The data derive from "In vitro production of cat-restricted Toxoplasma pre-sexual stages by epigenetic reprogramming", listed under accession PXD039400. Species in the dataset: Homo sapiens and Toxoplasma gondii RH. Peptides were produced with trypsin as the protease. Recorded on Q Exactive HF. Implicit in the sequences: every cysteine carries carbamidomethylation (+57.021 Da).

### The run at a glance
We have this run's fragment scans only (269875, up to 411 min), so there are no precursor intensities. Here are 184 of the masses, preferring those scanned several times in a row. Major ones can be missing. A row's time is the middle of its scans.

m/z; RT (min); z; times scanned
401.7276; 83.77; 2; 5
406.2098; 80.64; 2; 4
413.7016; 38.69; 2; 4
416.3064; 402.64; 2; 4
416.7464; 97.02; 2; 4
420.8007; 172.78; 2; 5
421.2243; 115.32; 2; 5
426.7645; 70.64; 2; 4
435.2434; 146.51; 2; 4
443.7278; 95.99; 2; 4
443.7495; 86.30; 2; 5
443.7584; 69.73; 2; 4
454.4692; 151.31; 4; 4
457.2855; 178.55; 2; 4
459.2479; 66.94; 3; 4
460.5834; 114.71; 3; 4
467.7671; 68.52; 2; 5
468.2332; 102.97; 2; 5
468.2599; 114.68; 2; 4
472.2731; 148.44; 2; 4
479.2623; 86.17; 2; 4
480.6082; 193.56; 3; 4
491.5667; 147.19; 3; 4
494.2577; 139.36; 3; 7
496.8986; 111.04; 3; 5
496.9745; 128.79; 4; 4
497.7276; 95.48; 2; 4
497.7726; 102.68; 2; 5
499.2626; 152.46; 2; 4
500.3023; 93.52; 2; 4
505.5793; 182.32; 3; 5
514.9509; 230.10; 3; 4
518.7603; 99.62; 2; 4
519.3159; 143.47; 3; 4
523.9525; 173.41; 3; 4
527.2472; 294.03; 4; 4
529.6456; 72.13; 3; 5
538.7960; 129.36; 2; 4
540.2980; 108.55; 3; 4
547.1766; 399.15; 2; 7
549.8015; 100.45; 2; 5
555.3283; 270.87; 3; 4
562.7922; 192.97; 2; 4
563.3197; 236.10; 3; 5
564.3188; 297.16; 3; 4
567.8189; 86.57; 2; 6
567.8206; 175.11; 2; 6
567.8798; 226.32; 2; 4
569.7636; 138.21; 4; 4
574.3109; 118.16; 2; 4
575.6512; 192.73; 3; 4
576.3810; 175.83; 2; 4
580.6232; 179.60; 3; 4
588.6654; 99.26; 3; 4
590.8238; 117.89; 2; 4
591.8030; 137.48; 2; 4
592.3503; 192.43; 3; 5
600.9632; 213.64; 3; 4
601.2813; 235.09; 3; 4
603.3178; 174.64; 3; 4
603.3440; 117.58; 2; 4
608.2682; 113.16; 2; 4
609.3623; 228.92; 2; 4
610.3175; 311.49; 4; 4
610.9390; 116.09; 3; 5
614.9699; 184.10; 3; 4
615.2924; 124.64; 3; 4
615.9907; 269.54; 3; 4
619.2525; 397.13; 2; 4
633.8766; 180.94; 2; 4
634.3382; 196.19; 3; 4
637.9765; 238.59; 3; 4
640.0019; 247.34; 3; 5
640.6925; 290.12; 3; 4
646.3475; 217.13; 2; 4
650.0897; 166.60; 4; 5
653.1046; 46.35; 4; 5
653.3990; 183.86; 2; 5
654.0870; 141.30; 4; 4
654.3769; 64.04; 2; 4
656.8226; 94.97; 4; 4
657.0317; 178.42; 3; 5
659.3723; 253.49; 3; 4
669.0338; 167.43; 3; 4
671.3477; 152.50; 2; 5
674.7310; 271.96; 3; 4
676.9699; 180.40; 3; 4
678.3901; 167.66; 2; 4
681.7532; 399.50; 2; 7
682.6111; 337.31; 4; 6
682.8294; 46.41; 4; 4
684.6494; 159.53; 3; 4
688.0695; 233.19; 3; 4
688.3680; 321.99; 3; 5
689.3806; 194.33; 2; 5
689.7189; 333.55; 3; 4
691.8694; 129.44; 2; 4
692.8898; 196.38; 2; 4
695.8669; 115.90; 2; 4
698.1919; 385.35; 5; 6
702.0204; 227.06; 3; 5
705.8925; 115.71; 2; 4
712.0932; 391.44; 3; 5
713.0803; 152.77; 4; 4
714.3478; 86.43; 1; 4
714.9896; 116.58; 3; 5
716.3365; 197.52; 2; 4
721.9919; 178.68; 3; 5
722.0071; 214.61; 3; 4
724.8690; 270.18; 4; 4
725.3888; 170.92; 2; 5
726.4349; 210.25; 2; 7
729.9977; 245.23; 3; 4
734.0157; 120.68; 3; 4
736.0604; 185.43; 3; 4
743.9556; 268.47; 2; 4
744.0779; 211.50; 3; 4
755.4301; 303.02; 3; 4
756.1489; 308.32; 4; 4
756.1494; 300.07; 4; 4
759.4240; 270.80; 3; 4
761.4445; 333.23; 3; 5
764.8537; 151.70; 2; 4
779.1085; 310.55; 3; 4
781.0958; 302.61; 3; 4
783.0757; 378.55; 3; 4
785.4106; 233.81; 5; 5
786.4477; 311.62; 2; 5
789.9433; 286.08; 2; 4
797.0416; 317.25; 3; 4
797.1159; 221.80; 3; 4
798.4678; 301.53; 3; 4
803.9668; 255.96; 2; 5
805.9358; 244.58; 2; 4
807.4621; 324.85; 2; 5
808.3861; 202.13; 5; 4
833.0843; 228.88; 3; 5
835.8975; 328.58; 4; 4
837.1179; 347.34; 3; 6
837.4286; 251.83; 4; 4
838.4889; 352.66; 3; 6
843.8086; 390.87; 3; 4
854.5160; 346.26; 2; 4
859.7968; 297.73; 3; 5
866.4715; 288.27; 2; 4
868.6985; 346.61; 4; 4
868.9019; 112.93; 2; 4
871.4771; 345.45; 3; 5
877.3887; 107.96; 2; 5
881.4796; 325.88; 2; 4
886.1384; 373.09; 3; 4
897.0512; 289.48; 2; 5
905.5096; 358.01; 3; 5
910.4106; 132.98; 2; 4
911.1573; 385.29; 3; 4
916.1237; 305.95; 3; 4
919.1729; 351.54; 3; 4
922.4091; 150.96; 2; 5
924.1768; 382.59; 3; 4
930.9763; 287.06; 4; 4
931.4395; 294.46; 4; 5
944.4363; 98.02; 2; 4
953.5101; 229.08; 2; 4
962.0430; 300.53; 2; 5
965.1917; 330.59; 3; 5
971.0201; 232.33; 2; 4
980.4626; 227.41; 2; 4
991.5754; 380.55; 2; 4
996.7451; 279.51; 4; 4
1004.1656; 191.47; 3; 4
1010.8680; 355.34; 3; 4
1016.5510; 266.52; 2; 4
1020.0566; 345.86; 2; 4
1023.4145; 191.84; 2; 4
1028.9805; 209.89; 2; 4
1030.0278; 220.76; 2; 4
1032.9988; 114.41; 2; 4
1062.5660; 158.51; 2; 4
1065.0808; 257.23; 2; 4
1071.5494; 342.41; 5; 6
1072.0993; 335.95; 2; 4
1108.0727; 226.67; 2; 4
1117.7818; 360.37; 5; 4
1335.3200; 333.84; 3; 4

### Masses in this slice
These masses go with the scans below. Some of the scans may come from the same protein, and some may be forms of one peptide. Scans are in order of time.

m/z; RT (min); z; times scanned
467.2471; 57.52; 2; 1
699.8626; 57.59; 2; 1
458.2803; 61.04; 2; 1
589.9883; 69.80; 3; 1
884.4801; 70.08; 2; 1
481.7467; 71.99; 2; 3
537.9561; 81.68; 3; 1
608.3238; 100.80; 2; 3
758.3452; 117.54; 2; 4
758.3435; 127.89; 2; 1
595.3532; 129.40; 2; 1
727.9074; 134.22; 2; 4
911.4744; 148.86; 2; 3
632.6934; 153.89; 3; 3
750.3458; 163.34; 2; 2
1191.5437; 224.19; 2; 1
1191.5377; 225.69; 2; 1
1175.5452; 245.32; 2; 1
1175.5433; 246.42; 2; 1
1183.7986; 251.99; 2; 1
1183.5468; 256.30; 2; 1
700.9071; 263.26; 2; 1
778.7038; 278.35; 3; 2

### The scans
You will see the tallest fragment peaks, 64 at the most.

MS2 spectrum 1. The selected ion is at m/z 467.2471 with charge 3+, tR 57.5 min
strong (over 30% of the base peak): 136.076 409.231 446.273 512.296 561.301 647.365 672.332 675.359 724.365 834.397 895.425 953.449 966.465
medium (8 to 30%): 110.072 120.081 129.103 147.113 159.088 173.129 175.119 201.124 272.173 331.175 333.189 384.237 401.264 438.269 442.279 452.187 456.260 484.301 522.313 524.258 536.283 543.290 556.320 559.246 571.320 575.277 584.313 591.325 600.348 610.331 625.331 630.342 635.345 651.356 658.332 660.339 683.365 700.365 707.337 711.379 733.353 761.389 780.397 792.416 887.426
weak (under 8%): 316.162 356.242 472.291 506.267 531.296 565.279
Fragment assignments:
136.076	imm Y
173.129	int(IS-CO)
175.119	y_1
201.124	int(IS)
316.162	y_3-NH3
333.189	y_3
356.242	a_3
384.237	b_3
446.273	y_4
484.301	a_4
512.296	b_4
543.290	y_5-H2O
561.301	y_5
647.365	a_5
658.332	b_5-NH3
675.359	b_5
707.337	y_6-NH3
724.365	y_6
887.426	y_7
953.449	b_7
ID: RNLQYYDISAR via the M+1 peak
Match probability: 99%
Protein: GTP-binding nuclear protein (TGVEG_248340, A0A125YV47, Toxoplasma gondii)

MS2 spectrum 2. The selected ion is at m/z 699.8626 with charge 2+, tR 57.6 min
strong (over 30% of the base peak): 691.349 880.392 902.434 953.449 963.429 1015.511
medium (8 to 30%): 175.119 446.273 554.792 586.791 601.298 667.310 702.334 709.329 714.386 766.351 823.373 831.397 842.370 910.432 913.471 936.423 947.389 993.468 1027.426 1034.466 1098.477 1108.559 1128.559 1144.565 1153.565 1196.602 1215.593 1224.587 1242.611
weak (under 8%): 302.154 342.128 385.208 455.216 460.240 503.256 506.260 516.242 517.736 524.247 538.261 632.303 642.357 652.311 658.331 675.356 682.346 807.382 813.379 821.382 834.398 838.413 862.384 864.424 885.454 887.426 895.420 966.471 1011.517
Fragment assignments:
175.119	y_1
446.273	y_4
658.331	b_5-NH3
675.356	b_5
691.349	precursor-NH3 2+
838.413	b_6
887.426	y_7
936.423	b_7-NH3
953.449	b_7
1128.559	y_9
1153.565	b_9
1196.602	a_10
1224.587	b_10
1242.611	y_10
ID: RNLQYYDISAR
Match probability: 99%
Protein: GTP-binding nuclear protein (TGVEG_248340, A0A125YV47, Toxoplasma gondii)

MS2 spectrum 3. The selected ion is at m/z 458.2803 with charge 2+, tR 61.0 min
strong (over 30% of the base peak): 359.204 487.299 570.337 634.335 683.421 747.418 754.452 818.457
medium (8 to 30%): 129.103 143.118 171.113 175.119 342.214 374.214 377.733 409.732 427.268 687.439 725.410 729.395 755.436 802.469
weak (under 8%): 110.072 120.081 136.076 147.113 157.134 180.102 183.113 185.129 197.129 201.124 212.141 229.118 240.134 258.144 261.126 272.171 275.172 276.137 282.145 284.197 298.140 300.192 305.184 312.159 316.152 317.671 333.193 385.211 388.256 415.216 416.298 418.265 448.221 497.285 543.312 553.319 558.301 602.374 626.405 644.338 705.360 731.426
Fragment assignments:
129.103	y_1-H2O
147.113	y_1
157.134	a_2
185.129	b_2
201.124	y_2-NH3
305.184	y_3
385.211	b_4
418.265	y_4
731.426	y_7
802.469	y_8
ID: LAEALISAK
Match probability: 85%
Runners-up: LDSLVIQK (prob. 10%)
Protein: Putative transmembrane protein (BN1205_036740, B9QQG5, Toxoplasma gondii)

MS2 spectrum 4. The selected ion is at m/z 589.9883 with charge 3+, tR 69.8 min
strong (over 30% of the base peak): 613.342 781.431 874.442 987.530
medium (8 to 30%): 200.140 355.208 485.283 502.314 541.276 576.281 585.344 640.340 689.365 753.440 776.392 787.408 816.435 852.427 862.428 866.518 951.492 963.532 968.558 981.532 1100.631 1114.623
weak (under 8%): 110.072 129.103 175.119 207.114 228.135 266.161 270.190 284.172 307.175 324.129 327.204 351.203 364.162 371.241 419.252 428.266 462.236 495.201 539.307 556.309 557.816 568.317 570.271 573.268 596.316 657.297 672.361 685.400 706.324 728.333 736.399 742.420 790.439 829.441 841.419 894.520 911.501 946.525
Fragment assignments:
110.072	imm H
129.103	y_1-H2O
200.140	y_2-H2O
270.190	b_2
307.175	b_5 2+
324.129	int(GEH)
355.208	y_3
371.241	b_3
485.283	b_4
541.276	y_5
556.309	b_10-NH3 2+
585.344	a_5
596.316	b_5-NH3
613.342	b_5
640.340	y_6
753.440	a_7
781.431	b_7
787.408	y_7
866.518	a_8
874.442	y_8
894.520	b_8
963.532	b_9-H2O
981.532	b_9
987.530	y_9
ID: RLTNQPALSFVGEHAK
Match probability: 99%
Protein: GTP-binding nuclear protein (TGVEG_248340, A0A125YV47, Toxoplasma gondii)

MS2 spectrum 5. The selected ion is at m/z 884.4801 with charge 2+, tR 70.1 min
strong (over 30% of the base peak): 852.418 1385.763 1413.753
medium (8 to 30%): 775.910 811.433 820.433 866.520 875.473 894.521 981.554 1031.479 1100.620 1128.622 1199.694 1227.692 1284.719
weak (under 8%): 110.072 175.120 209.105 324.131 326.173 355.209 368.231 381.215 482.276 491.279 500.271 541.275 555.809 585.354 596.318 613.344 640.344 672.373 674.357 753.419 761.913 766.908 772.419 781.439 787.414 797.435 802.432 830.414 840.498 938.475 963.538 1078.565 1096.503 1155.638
The same neutral mass as scan 4, at another charge and at about the same time. Shared peaks include that scan's b_5, b_7, b_8, b_9, y_3, y_5, y_6 and y_7.
Fragment assignments:
110.072	imm H
209.105	int(HA)
324.131	int(GEH)
355.209	y_3
482.276	b_9-H2O 2+
491.279	b_9 2+
541.275	y_5
555.809	b_10-H2O 2+
585.354	a_5
596.318	b_5-NH3
613.344	b_5
640.344	y_6
766.908	b_14-H2O 2+
775.910	b_14 2+
781.439	b_7
787.414	y_7
797.435	y_15-H2O 2+
802.432	b_15-H2O 2+
811.433	b_15 2+
866.520	a_8
875.473	precursor-H2O 2+
894.521	b_8
963.538	b_9-H2O
981.554	b_9
1100.620	a_10
1128.622	b_10
1199.694	a_11
1227.692	b_11
1284.719	b_12
1385.763	a_13
1413.753	b_13
ID: RLTNQPALSFVGEHAK
Match probability: 99%
Protein: GTP-binding nuclear protein (TGVEG_248340, A0A125YV47, Toxoplasma gondii)

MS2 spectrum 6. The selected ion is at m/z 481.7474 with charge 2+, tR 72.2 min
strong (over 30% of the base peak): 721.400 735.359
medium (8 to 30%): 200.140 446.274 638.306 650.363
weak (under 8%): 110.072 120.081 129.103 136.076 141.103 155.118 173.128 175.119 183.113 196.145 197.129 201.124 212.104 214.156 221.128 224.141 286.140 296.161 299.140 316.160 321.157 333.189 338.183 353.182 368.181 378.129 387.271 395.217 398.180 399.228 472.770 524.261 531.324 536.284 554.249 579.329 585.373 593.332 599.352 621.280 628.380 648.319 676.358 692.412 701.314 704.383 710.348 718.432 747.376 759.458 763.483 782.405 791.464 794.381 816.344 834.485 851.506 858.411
Fragment assignments:
136.076	imm Y
175.119	y_1
200.140	a_2
212.104	int(PN)
321.157	y_2-NH3
338.183	y_2
368.181	y_5 2+
398.180	int(PNW)
524.261	y_3
621.280	y_4-NH3
638.306	y_4
735.359	y_5
ID: NIPNWYR
Match probability: 99%
Protein: GTP-binding nuclear protein (TGVEG_248340, A0A125YV47, Toxoplasma gondii)
Further peaks fit a co-eluting peptide: QLAGFIASR [z=2] - y_3 333.189, y_4 446.274, y_6 650.363, y_7 721.400, y_8 834.485

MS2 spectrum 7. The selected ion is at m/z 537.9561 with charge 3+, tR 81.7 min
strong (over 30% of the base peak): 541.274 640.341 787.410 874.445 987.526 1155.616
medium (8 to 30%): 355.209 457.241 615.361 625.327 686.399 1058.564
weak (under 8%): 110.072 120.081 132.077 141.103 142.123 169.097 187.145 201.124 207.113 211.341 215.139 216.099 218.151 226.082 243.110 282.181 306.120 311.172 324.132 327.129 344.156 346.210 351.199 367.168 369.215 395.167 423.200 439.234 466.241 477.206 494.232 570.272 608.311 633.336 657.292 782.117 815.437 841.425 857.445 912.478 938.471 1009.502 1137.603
Against scan 4, this peptide measures about 156.10 Da lighter. Shared peaks include that scan's y_3, y_5, y_6, y_7, y_8 and y_9. Moved by the same mass: that scan's b_3 to 215.139 (b_2 here), b_5 to 457.241 (b_4 here), b_7 to 625.327 (b_6 here).
Fragment assignments:
110.072	imm H
120.081	imm F
141.103	int(PA-CO)
169.097	int(PA)
187.145	a_2
201.124	y_2-NH3
215.139	b_2
216.099	int(TN)
218.151	y_2
243.110	int(NQ)
282.181	int(PAL)
306.120	int(GEH-H2O)
311.172	b_3-H2O
324.132	int(GEH)
344.156	int(TNQ)
355.209	y_3
369.215	int(PALS)
395.167	int(GEHA)
423.200	int(VGEH)
439.234	b_4-H2O
457.241	b_4
466.241	y_4-H2O
541.274	y_5
625.327	b_6
633.336	y_12-H2O 2+
640.341	y_6
787.410	y_7
874.445	y_8
987.526	y_9
1058.564	y_10
1137.603	y_11-H2O
1155.616	y_11
ID: LTNQPALSFVGEHAK
Match probability: 99%
Protein: GTP-binding nuclear protein (TGVEG_248340, A0A125YV47, Toxoplasma gondii)

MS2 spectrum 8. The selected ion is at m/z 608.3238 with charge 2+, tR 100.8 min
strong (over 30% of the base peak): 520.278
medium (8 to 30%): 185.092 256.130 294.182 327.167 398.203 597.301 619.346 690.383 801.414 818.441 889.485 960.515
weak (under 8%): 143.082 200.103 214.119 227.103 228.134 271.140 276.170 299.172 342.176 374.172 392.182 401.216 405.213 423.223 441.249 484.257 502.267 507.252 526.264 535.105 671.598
Fragment assignments:
143.082	int(AA)
185.092	b_2
200.103	int(AQ)
214.119	int(AAA)
227.103	int(PE)
228.134	a_3
256.130	b_3
271.140	int(AAQ)
276.170	y_2-H2O
294.182	y_2
299.172	a_4
327.167	b_4
342.176	int(AAAQ)
374.172	int(PEF)
398.203	b_5
401.216	y_7-NH3 2+
405.213	y_3-H2O
423.223	y_3
502.267	y_4-H2O
520.278	y_4
526.264	b_6
597.301	b_7
619.346	y_5
690.383	y_6
801.414	y_7-NH3
818.441	y_7
889.485	y_8
960.515	y_9
ID: (ac)-AAAAAQAVPEFK
Match probability: 99%
Protein: GTP-binding nuclear protein (TGVEG_248340, A0A125YV47, Toxoplasma gondii)

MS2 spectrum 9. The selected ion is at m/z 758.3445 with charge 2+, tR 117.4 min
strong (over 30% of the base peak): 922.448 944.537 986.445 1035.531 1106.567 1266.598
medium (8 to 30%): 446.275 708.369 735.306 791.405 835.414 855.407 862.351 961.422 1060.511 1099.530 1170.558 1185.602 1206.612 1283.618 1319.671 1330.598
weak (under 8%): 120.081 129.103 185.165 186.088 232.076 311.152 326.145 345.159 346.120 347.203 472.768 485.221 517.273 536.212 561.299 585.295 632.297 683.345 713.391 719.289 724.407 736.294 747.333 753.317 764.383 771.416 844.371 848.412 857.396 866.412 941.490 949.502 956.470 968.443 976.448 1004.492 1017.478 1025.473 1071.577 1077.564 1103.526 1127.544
Fragment assignments:
120.081	imm F
186.088	b_2
345.159	int(CAI)
346.120	b_3
347.203	y_3
446.275	y_4
485.221	y_8-NH3 2+
561.299	y_5
708.369	y_6
791.405	y_7-CH4SO
855.407	y_7
922.448	y_8-CH4SO
968.443	y_8-H2O
986.445	y_8
1035.531	y_9-CH4SO
1099.530	y_9
1106.567	y_10-CH4SO
1170.558	y_10
1266.598	y_11-CH4SO
1330.598	y_11
ID: GQCAIMM(ox)FDVTAR
Match probability: 98%
Protein: GTP-binding nuclear protein (TGVEG_248340, A0A125YV47, Toxoplasma gondii)

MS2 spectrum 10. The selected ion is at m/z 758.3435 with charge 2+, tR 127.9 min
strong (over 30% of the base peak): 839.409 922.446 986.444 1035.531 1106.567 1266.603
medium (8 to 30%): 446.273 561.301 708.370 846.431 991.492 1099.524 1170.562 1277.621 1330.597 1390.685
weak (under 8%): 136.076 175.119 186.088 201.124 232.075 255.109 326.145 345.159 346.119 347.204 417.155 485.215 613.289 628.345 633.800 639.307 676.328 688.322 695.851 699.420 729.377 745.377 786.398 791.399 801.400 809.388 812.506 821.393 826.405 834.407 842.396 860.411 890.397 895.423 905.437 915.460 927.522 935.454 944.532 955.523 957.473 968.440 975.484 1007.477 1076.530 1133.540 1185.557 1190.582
Same precursor as scan 9, but 10 min later. A modification may sit on another residue here, which would move the fragments between the two sites. Recurring here: that scan's y_3, y_4, y_5, y_6, y_8, y_9, y_10 and y_11.
Fragment assignments:
175.119	y_1
186.088	b_2
345.159	int(CAI)
346.119	b_3
347.204	y_3
417.155	b_4
446.273	y_4
485.215	y_8-NH3 2+
561.301	y_5
708.370	y_6
821.393	y_7-H2O
839.409	y_7
922.446	y_8-CH4SO
968.440	y_8-H2O
986.444	y_8
1035.531	y_9-CH4SO
1099.524	y_9
1106.567	y_10-CH4SO
1170.562	y_10
1266.603	y_11-CH4SO
1330.597	y_11
ID: GQCAIM(ox)MFDVTAR
Match probability: 99%
Protein: GTP-binding nuclear protein (TGVEG_248340, A0A125YV47, Toxoplasma gondii)

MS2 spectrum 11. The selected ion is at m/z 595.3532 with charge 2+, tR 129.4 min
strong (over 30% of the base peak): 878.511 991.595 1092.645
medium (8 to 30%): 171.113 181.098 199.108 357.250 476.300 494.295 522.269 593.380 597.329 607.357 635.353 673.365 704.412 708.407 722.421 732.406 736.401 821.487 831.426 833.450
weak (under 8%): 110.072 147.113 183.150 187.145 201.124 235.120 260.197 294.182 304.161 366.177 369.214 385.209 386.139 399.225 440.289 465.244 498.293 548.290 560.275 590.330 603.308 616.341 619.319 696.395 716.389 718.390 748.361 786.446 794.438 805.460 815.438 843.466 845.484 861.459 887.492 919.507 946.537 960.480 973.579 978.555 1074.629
Fragment assignments:
110.072	imm H
147.113	y_1
171.113	a_2
181.098	b_2-H2O
199.108	b_2
235.120	int(HP)
260.197	y_2
294.182	b_3-H2O
357.250	y_3
366.177	int(EVH)
369.214	b_4
385.209	int(GVEV)
399.225	int(LGVE)
465.244	int(VEVH)
476.300	y_4-H2O
593.380	y_5
597.329	b_6
696.395	b_7
704.412	y_6-H2O
722.421	y_6
805.460	a_8
815.438	b_8-H2O
821.487	y_7
833.450	b_8
878.511	y_8
973.579	y_9-H2O
991.595	y_9
1074.629	y_10-H2O
1092.645	y_10
ID: PTLGVEVHPLK
Match probability: 99%
Protein: GTP-binding nuclear protein (TGVEG_248340, A0A125YV47, Toxoplasma gondii)

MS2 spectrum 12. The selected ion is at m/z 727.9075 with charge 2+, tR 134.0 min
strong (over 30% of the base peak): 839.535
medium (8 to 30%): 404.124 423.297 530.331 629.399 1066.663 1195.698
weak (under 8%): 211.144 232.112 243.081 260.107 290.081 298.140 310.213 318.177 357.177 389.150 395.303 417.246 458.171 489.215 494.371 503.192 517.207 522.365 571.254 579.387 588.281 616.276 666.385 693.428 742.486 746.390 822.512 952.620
Fragment assignments:
211.144	int(IP)
232.112	a_2
260.107	b_2
290.081	int(CE)
310.213	int(PIV)
318.177	y_3
357.177	int(ENI)
389.150	b_3
404.124	int(CEN)
417.246	y_4
423.297	int(IPIV)
503.192	b_4
517.207	int(CENI)
522.365	int(PIVLV)
530.331	y_5
579.387	int(PIVLVG)
588.281	a_5
616.276	b_5
629.399	y_6
742.486	y_7
822.512	y_8-NH3
839.535	y_8
952.620	y_9
1066.663	y_10
1195.698	y_11
ID: VCENIPIVLVGNK
Match probability: 99%
Protein: GTP-binding nuclear protein (TGVEG_248340, A0A125YV47, Toxoplasma gondii)

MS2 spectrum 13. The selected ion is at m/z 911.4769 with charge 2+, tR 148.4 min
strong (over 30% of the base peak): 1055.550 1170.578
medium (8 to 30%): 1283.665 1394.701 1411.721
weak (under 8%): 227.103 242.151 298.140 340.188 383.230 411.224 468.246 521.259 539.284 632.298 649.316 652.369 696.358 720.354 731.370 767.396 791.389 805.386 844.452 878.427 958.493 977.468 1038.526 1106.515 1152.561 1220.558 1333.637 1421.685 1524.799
Fragment assignments:
227.103	int(PE)
242.151	int(IQ)
298.140	b_3
340.188	int(PEI)
383.230	a_4
411.224	b_4
468.246	int(PEIQ)
539.284	b_5
632.298	y_5
652.369	b_6
696.358	int(PEIQID)
731.370	y_6
767.396	b_7
844.452	y_7
958.493	y_8
1038.526	y_9-NH3
1055.550	y_9
1152.561	y_10-H2O
1170.578	y_10
1283.665	y_11
1394.701	y_12-NH3
1411.721	y_12
1524.799	y_13
ID: APEIQIDPNLVQEAER
Match probability: 99%
Protein: GTP-binding nuclear protein (TGVEG_248340, A0A125YV47, Toxoplasma gondii)
Further peaks fit a co-eluting peptide: SALQSINEWAAQTTDGK [z=2] - y_5 521.259, y_6 649.316, y_7 720.354, y_8 791.389, y_9 977.468, y_10 1106.515, y_11 1220.558, y_12 1333.637

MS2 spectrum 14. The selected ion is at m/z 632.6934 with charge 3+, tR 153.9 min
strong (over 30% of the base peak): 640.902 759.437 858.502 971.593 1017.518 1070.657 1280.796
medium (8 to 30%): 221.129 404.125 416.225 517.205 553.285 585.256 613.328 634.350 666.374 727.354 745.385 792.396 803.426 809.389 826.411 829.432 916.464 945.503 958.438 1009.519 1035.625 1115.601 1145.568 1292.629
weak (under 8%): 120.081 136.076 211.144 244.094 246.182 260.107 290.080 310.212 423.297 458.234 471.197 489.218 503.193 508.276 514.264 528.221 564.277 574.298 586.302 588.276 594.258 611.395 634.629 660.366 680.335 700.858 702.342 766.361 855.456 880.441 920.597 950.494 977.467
Relative to scan 12, this peptide measures about 441.26 Da heavier. The peaks in common include that scan's b_2 and b_4. Moved by the same mass: that scan's y_3 to 759.437 (y_7 here), y_4 to 858.502 (y_8 here), y_5 to 971.593 (y_9 here), y_6 to 1070.657 (y_10 here), y_8 to 1280.796 (y_12 here).
Fragment assignments:
246.182	y_2
260.107	b_2
310.212	int(PIV)
404.125	int(CEN)
423.297	int(IPIV)
503.193	b_4
517.205	int(CENI)
640.902	y_12 2+
759.437	y_7
809.389	b_7-NH3
826.411	b_7
858.502	y_8
971.593	y_9
1070.657	y_10
1280.796	y_12
ID: VCENIPIVLVGNKVDVK
Match probability: 99%
Protein: GTP-binding nuclear protein (TGVEG_248340, A0A125YV47, Toxoplasma gondii)

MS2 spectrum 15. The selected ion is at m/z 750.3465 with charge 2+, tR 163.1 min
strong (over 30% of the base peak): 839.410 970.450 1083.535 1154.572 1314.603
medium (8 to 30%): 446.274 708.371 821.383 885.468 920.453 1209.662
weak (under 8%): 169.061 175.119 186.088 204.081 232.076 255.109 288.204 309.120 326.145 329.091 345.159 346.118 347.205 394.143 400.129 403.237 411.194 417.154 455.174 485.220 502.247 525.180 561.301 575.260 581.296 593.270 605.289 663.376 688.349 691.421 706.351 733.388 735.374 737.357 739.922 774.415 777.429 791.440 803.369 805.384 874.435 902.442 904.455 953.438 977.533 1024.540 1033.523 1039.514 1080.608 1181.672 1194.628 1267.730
Relative to scan 10, this peptide measures about 15.99 Da lighter. Recurring here: scan 10's b_3, b_4, y_1, y_3, y_4, y_5, y_6 and y_7. Shifted by that mass: scan 10's y_8 to 970.450, y_9 to 1083.535, y_10 to 1154.572, y_11 to 1314.603.
Fragment assignments:
169.061	b_2-NH3
175.119	y_1
186.088	b_2
204.081	int(CA-CO)
232.076	int(CA)
329.091	b_3-NH3
345.159	int(CAI)
346.118	b_3
347.205	y_3
394.143	int(MFD)
400.129	b_4-NH3
417.154	b_4
446.274	y_4
561.301	y_5
708.371	y_6
839.410	y_7
970.450	y_8
1083.535	y_9
1154.572	y_10
1314.603	y_11
ID: GQCAIMMFDVTAR
Match probability: 99%
Protein: GTP-binding nuclear protein (TGVEG_248340, A0A125YV47, Toxoplasma gondii)

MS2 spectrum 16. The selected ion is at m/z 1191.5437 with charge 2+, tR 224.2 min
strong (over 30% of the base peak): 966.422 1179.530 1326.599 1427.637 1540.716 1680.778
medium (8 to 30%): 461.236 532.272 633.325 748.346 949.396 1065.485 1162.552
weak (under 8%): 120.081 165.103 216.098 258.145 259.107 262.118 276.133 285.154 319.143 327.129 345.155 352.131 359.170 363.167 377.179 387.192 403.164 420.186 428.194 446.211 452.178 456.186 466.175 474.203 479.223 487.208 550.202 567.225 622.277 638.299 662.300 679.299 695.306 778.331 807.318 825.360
Fragment assignments:
120.081	imm F
216.098	int(TN)
258.145	y_2-H2O
259.107	b_2-NH3
262.118	int(NF)
276.133	b_2
319.143	int(NFG)
345.155	int(TNF-H2O)
352.131	int(FGM(ox))
359.170	b_3-H2O
363.167	int(TNF)
377.179	b_3
387.192	y_3-NH3
420.186	int(TNFG)
461.236	y_4
466.175	int(NFGM(ox))
474.203	b_4-NH3
532.272	y_5
633.325	y_6
638.299	b_5
695.306	b_6
748.346	y_7
949.396	y_8-NH3
966.422	y_8
1065.485	y_9
1179.530	y_10
1326.599	y_11
1427.637	y_12
1540.716	y_13
1680.778	y_15-CH4SO
ID: FQTNFGM(ox)ITFNVW(diox)DTAGQEK
Match probability: 90%
Protein: GTP-binding nuclear protein (TGVEG_248340, A0A125YV47, Toxoplasma gondii)

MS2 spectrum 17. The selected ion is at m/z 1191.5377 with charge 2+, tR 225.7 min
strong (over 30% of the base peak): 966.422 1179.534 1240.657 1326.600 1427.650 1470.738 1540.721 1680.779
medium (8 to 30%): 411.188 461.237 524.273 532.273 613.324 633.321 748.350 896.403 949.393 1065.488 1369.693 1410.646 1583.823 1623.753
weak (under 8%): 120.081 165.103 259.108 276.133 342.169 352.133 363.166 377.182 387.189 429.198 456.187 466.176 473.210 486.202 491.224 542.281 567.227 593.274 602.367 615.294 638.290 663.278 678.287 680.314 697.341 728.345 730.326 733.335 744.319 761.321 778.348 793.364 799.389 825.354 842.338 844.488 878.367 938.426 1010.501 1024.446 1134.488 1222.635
Same precursor as scan 16. Shared peaks include that scan's y_6, y_7, y_8, y_9, y_10, y_11, y_12 and y_13.
Fragment assignments:
120.081	imm F
259.108	b_2-NH3
276.133	b_2
352.133	int(FGM(ox))
363.166	int(TNF)
377.182	b_3
387.189	y_3-NH3
461.237	y_4
466.176	int(NFGM(ox))
473.210	b_4-H2O
491.224	b_4
532.273	y_5
633.321	y_6
638.290	b_5
678.287	b_6-NH3
730.326	y_7-H2O
748.350	y_7
778.348	b_7-CH4SO
842.338	b_7
949.393	y_8-NH3
966.422	y_8
1065.488	y_9
1179.534	y_10
1326.600	y_11
1427.650	y_12
1540.721	y_13
1680.779	y_15-CH4SO
ID: FQTNFGM(ox)ITFNVW(diox)DTAGQEK
Match probability: 90%
Protein: GTP-binding nuclear protein (TGVEG_248340, A0A125YV47, Toxoplasma gondii)

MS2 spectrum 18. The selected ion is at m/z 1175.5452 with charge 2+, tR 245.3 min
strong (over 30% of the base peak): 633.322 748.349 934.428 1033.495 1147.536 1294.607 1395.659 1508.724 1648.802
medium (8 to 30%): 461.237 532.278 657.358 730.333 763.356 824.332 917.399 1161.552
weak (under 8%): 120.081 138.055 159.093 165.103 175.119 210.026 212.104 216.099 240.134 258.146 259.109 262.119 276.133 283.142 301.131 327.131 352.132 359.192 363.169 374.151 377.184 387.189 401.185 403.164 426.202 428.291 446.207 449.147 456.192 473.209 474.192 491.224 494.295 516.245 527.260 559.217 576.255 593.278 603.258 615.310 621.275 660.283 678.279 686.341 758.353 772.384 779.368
Relative to scan 17, this peptide measures about 31.99 Da lighter. Recurring here: scan 17's b_2, b_3, b_4, y_4, y_5, y_6 and y_7. Shifted by that mass: scan 17's y_8 to 934.428, y_9 to 1033.495, y_10 to 1147.536, y_11 to 1294.607, y_12 to 1395.659.
Fragment assignments:
120.081	imm F
159.093	imm W
216.099	int(TN)
258.146	y_2-H2O
259.109	b_2-NH3
262.119	int(NF)
276.133	b_2
352.132	int(FGM(ox))
363.169	int(TNF)
377.184	b_3
387.189	y_3-NH3
401.185	int(VWD)
403.164	int(WDT)
461.237	y_4
473.209	b_4-H2O
491.224	b_4
532.278	y_5
615.310	y_6-H2O
621.275	b_5-NH3
633.322	y_6
730.333	y_7-H2O
748.349	y_7
824.332	b_7-H2O
917.399	y_8-NH3
934.428	y_8
1033.495	y_9
1147.536	y_10
1294.607	y_11
1395.659	y_12
1508.724	y_13
1648.802	y_15-CH4SO
ID: FQTNFGM(ox)ITFNVWDTAGQEK
Match probability: 99%
Protein: GTP-binding nuclear protein (TGVEG_248340, A0A125YV47, Toxoplasma gondii)

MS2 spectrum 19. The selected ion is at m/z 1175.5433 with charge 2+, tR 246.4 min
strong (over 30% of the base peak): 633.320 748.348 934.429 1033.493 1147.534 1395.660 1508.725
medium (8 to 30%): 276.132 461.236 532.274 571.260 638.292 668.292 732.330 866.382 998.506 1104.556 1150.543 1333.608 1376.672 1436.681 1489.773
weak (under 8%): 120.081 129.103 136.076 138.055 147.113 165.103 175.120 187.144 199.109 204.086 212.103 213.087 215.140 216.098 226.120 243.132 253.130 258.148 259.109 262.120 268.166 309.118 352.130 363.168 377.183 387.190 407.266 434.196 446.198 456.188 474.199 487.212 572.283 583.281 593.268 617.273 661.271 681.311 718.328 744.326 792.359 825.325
The same precursor as scan 18. The peaks in common include scan 18's y_5, y_6, y_7, y_8, y_9, y_10, y_12 and y_13.
Fragment assignments:
120.081	imm F
129.103	y_1-H2O
147.113	y_1
187.144	int(IT-CO)
215.140	int(IT)
216.098	int(TN)
258.148	y_2-H2O
259.109	b_2-NH3
262.120	int(NF)
276.132	b_2
352.130	int(FGM(ox))
363.168	int(TNF)
377.183	b_3
387.190	y_3-NH3
461.236	y_4
474.199	b_4-NH3
532.274	y_5
633.320	y_6
638.292	b_5
748.348	y_7
825.325	b_7-NH3
934.429	y_8
1033.493	y_9
1147.534	y_10
1395.660	y_12
1508.725	y_13
ID: FQTNFGM(ox)ITFNVWDTAGQEK
Match probability: 99%
Protein: GTP-binding nuclear protein (TGVEG_248340, A0A125YV47, Toxoplasma gondii)

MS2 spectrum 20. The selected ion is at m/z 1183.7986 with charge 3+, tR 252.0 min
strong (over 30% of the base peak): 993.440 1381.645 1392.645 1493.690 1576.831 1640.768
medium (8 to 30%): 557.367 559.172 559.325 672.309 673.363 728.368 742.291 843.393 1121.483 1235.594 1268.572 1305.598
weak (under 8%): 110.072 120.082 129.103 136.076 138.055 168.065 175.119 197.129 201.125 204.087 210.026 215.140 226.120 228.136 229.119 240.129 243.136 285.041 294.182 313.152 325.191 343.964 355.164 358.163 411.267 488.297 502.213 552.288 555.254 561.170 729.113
Fragment assignments: -
ID: no peptide assigned

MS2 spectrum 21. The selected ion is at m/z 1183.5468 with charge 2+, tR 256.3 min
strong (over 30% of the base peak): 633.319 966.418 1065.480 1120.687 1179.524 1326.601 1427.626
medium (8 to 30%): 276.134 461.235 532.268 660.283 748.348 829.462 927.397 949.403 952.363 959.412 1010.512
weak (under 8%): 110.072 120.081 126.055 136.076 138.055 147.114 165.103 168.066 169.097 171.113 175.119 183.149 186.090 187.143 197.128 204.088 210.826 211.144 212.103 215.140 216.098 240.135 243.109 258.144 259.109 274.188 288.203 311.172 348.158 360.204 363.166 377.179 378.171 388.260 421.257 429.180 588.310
Compared with scan 17, this peptide measures about 15.98 Da lighter. Recurring here: that scan's y_5, y_6, y_7, y_8, y_9, y_10, y_11 and y_12.
Fragment assignments:
120.081	imm F
147.114	y_1
187.143	int(IT-CO)
197.128	int(IT-H2O)
215.140	int(IT)
216.098	int(TN)
258.144	y_2-H2O
259.109	b_2-NH3
276.134	b_2
363.166	int(TNF)
377.179	b_3
461.235	y_4
532.268	y_5
633.319	y_6
748.348	y_7
949.403	y_8-NH3
966.418	y_8
1065.480	y_9
1179.524	y_10
1326.601	y_11
1427.626	y_12
ID: FQTNFGMITFNVW(diox)DTAGQEK
Match probability: 90%
Protein: GTP-binding nuclear protein (TGVEG_248340, A0A125YV47, Toxoplasma gondii)

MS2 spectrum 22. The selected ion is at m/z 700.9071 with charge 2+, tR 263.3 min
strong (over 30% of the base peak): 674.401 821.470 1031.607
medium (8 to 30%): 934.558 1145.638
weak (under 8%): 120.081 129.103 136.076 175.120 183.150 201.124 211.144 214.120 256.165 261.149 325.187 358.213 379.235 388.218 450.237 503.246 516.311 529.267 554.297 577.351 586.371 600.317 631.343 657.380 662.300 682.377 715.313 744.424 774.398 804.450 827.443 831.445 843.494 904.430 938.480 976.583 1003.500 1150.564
Fragment assignments:
120.081	imm F
129.103	a_2
175.120	y_1
183.150	int(PL-CO)
211.144	int(PL)
214.120	int(VN)
256.165	b_3
325.187	int(NPL)
358.213	int(PLF)
450.237	b_5-NH3
516.311	y_9 2+
577.351	y_5
657.380	y_6-NH3
674.401	y_6
804.450	y_7-NH3
821.470	y_7
934.558	y_8
1031.607	y_9
1145.638	y_10
ID: GVVNPLFPAFLAR
Match probability: 99%
Protein: Ankyrin repeat-containing protein (BN1205_058010, A0A0F7UV62, Toxoplasma gondii)

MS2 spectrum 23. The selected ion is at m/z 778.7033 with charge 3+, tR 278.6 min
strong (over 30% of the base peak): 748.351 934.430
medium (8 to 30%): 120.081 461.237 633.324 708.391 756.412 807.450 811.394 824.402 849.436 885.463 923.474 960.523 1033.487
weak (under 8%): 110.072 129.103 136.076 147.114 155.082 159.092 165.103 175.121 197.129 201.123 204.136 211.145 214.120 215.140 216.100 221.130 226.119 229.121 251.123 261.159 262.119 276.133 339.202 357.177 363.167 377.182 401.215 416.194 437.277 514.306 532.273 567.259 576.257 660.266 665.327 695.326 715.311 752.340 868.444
Relative to scan 19, this peptide measures about 15.98 Da lighter. The peaks in common include that scan's b_3, y_1, y_4, y_5, y_6, y_7, y_8 and y_9.
Fragment assignments:
120.081	imm F
129.103	y_1-H2O
147.114	y_1
159.092	imm W
197.129	int(IT-H2O)
214.120	int(NV)
215.140	int(IT)
216.100	int(TN)
262.119	int(NF)
276.133	b_2
363.167	int(TNF)
377.182	b_3
461.237	y_4
532.273	y_5
633.324	y_6
695.326	b_6
748.351	y_7
811.394	y_14-H2O 2+
934.430	y_8
1033.487	y_9
ID: FQTNFGMITFNVWDTAGQEK
Match probability: 99%
Protein: GTP-binding nuclear protein (TGVEG_248340, A0A125YV47, Toxoplasma gondii)

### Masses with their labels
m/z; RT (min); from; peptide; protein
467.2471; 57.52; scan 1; RNLQYYDISAR via the M+1 peak; GTP-binding nuclear protein (A0A125YV47)
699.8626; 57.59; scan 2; RNLQYYDISAR; GTP-binding nuclear protein (A0A125YV47)
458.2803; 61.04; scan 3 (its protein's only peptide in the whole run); LAEALISAK; Putative transmembrane protein (B9QQG5) (rests on one peptide)
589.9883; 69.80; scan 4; RLTNQPALSFVGEHAK; GTP-binding nuclear protein (A0A125YV47)
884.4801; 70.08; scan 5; RLTNQPALSFVGEHAK; GTP-binding nuclear protein (A0A125YV47)
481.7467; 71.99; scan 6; NIPNWYR; GTP-binding nuclear protein (A0A125YV47)
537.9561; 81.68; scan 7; LTNQPALSFVGEHAK; GTP-binding nuclear protein (A0A125YV47)
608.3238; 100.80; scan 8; (ac)-AAAAAQAVPEFK; GTP-binding nuclear protein (A0A125YV47)
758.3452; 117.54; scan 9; GQCAIMM(ox)FDVTAR; GTP-binding nuclear protein (A0A125YV47)
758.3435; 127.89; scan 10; GQCAIM(ox)MFDVTAR; GTP-binding nuclear protein (A0A125YV47)
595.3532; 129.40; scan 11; PTLGVEVHPLK; GTP-binding nuclear protein (A0A125YV47)
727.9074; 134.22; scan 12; VCENIPIVLVGNK; GTP-binding nuclear protein (A0A125YV47)
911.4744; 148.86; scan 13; APEIQIDPNLVQEAER; GTP-binding nuclear protein (A0A125YV47)
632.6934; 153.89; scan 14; VCENIPIVLVGNKVDVK; GTP-binding nuclear protein (A0A125YV47)
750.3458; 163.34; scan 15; GQCAIMMFDVTAR; GTP-binding nuclear protein (A0A125YV47)
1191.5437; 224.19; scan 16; FQTNFGM(ox)ITFNVW(diox)DTAGQEK; GTP-binding nuclear protein (A0A125YV47)
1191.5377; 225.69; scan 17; FQTNFGM(ox)ITFNVW(diox)DTAGQEK; GTP-binding nuclear protein (A0A125YV47)
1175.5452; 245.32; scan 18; FQTNFGM(ox)ITFNVWDTAGQEK; GTP-binding nuclear protein (A0A125YV47)
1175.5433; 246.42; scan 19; FQTNFGM(ox)ITFNVWDTAGQEK; GTP-binding nuclear protein (A0A125YV47)
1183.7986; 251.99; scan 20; unknown; -
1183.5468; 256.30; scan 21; FQTNFGMITFNVW(diox)DTAGQEK; GTP-binding nuclear protein (A0A125YV47)
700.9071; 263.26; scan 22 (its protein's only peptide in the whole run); GVVNPLFPAFLAR; Ankyrin repeat-containing protein (A0A0F7UV62) (rests on one peptide)
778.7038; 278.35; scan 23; FQTNFGMITFNVWDTAGQEK; GTP-binding nuclear protein (A0A125YV47)

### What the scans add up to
- Scans 1, 2, 4, 5, 6, 7, 8, 9, 10, 11, 12, 13, 14, 15, 16, 17, 18, 19, 21 and 23: 11 peptides of GTP-binding nuclear protein (TGVEG_248340, A0A125YV47, Toxoplasma gondii). These scans cover residues 15-26, 55-85, 97-109, 114-120, 125-141, 156-166 and 181-212 of its 229 residues.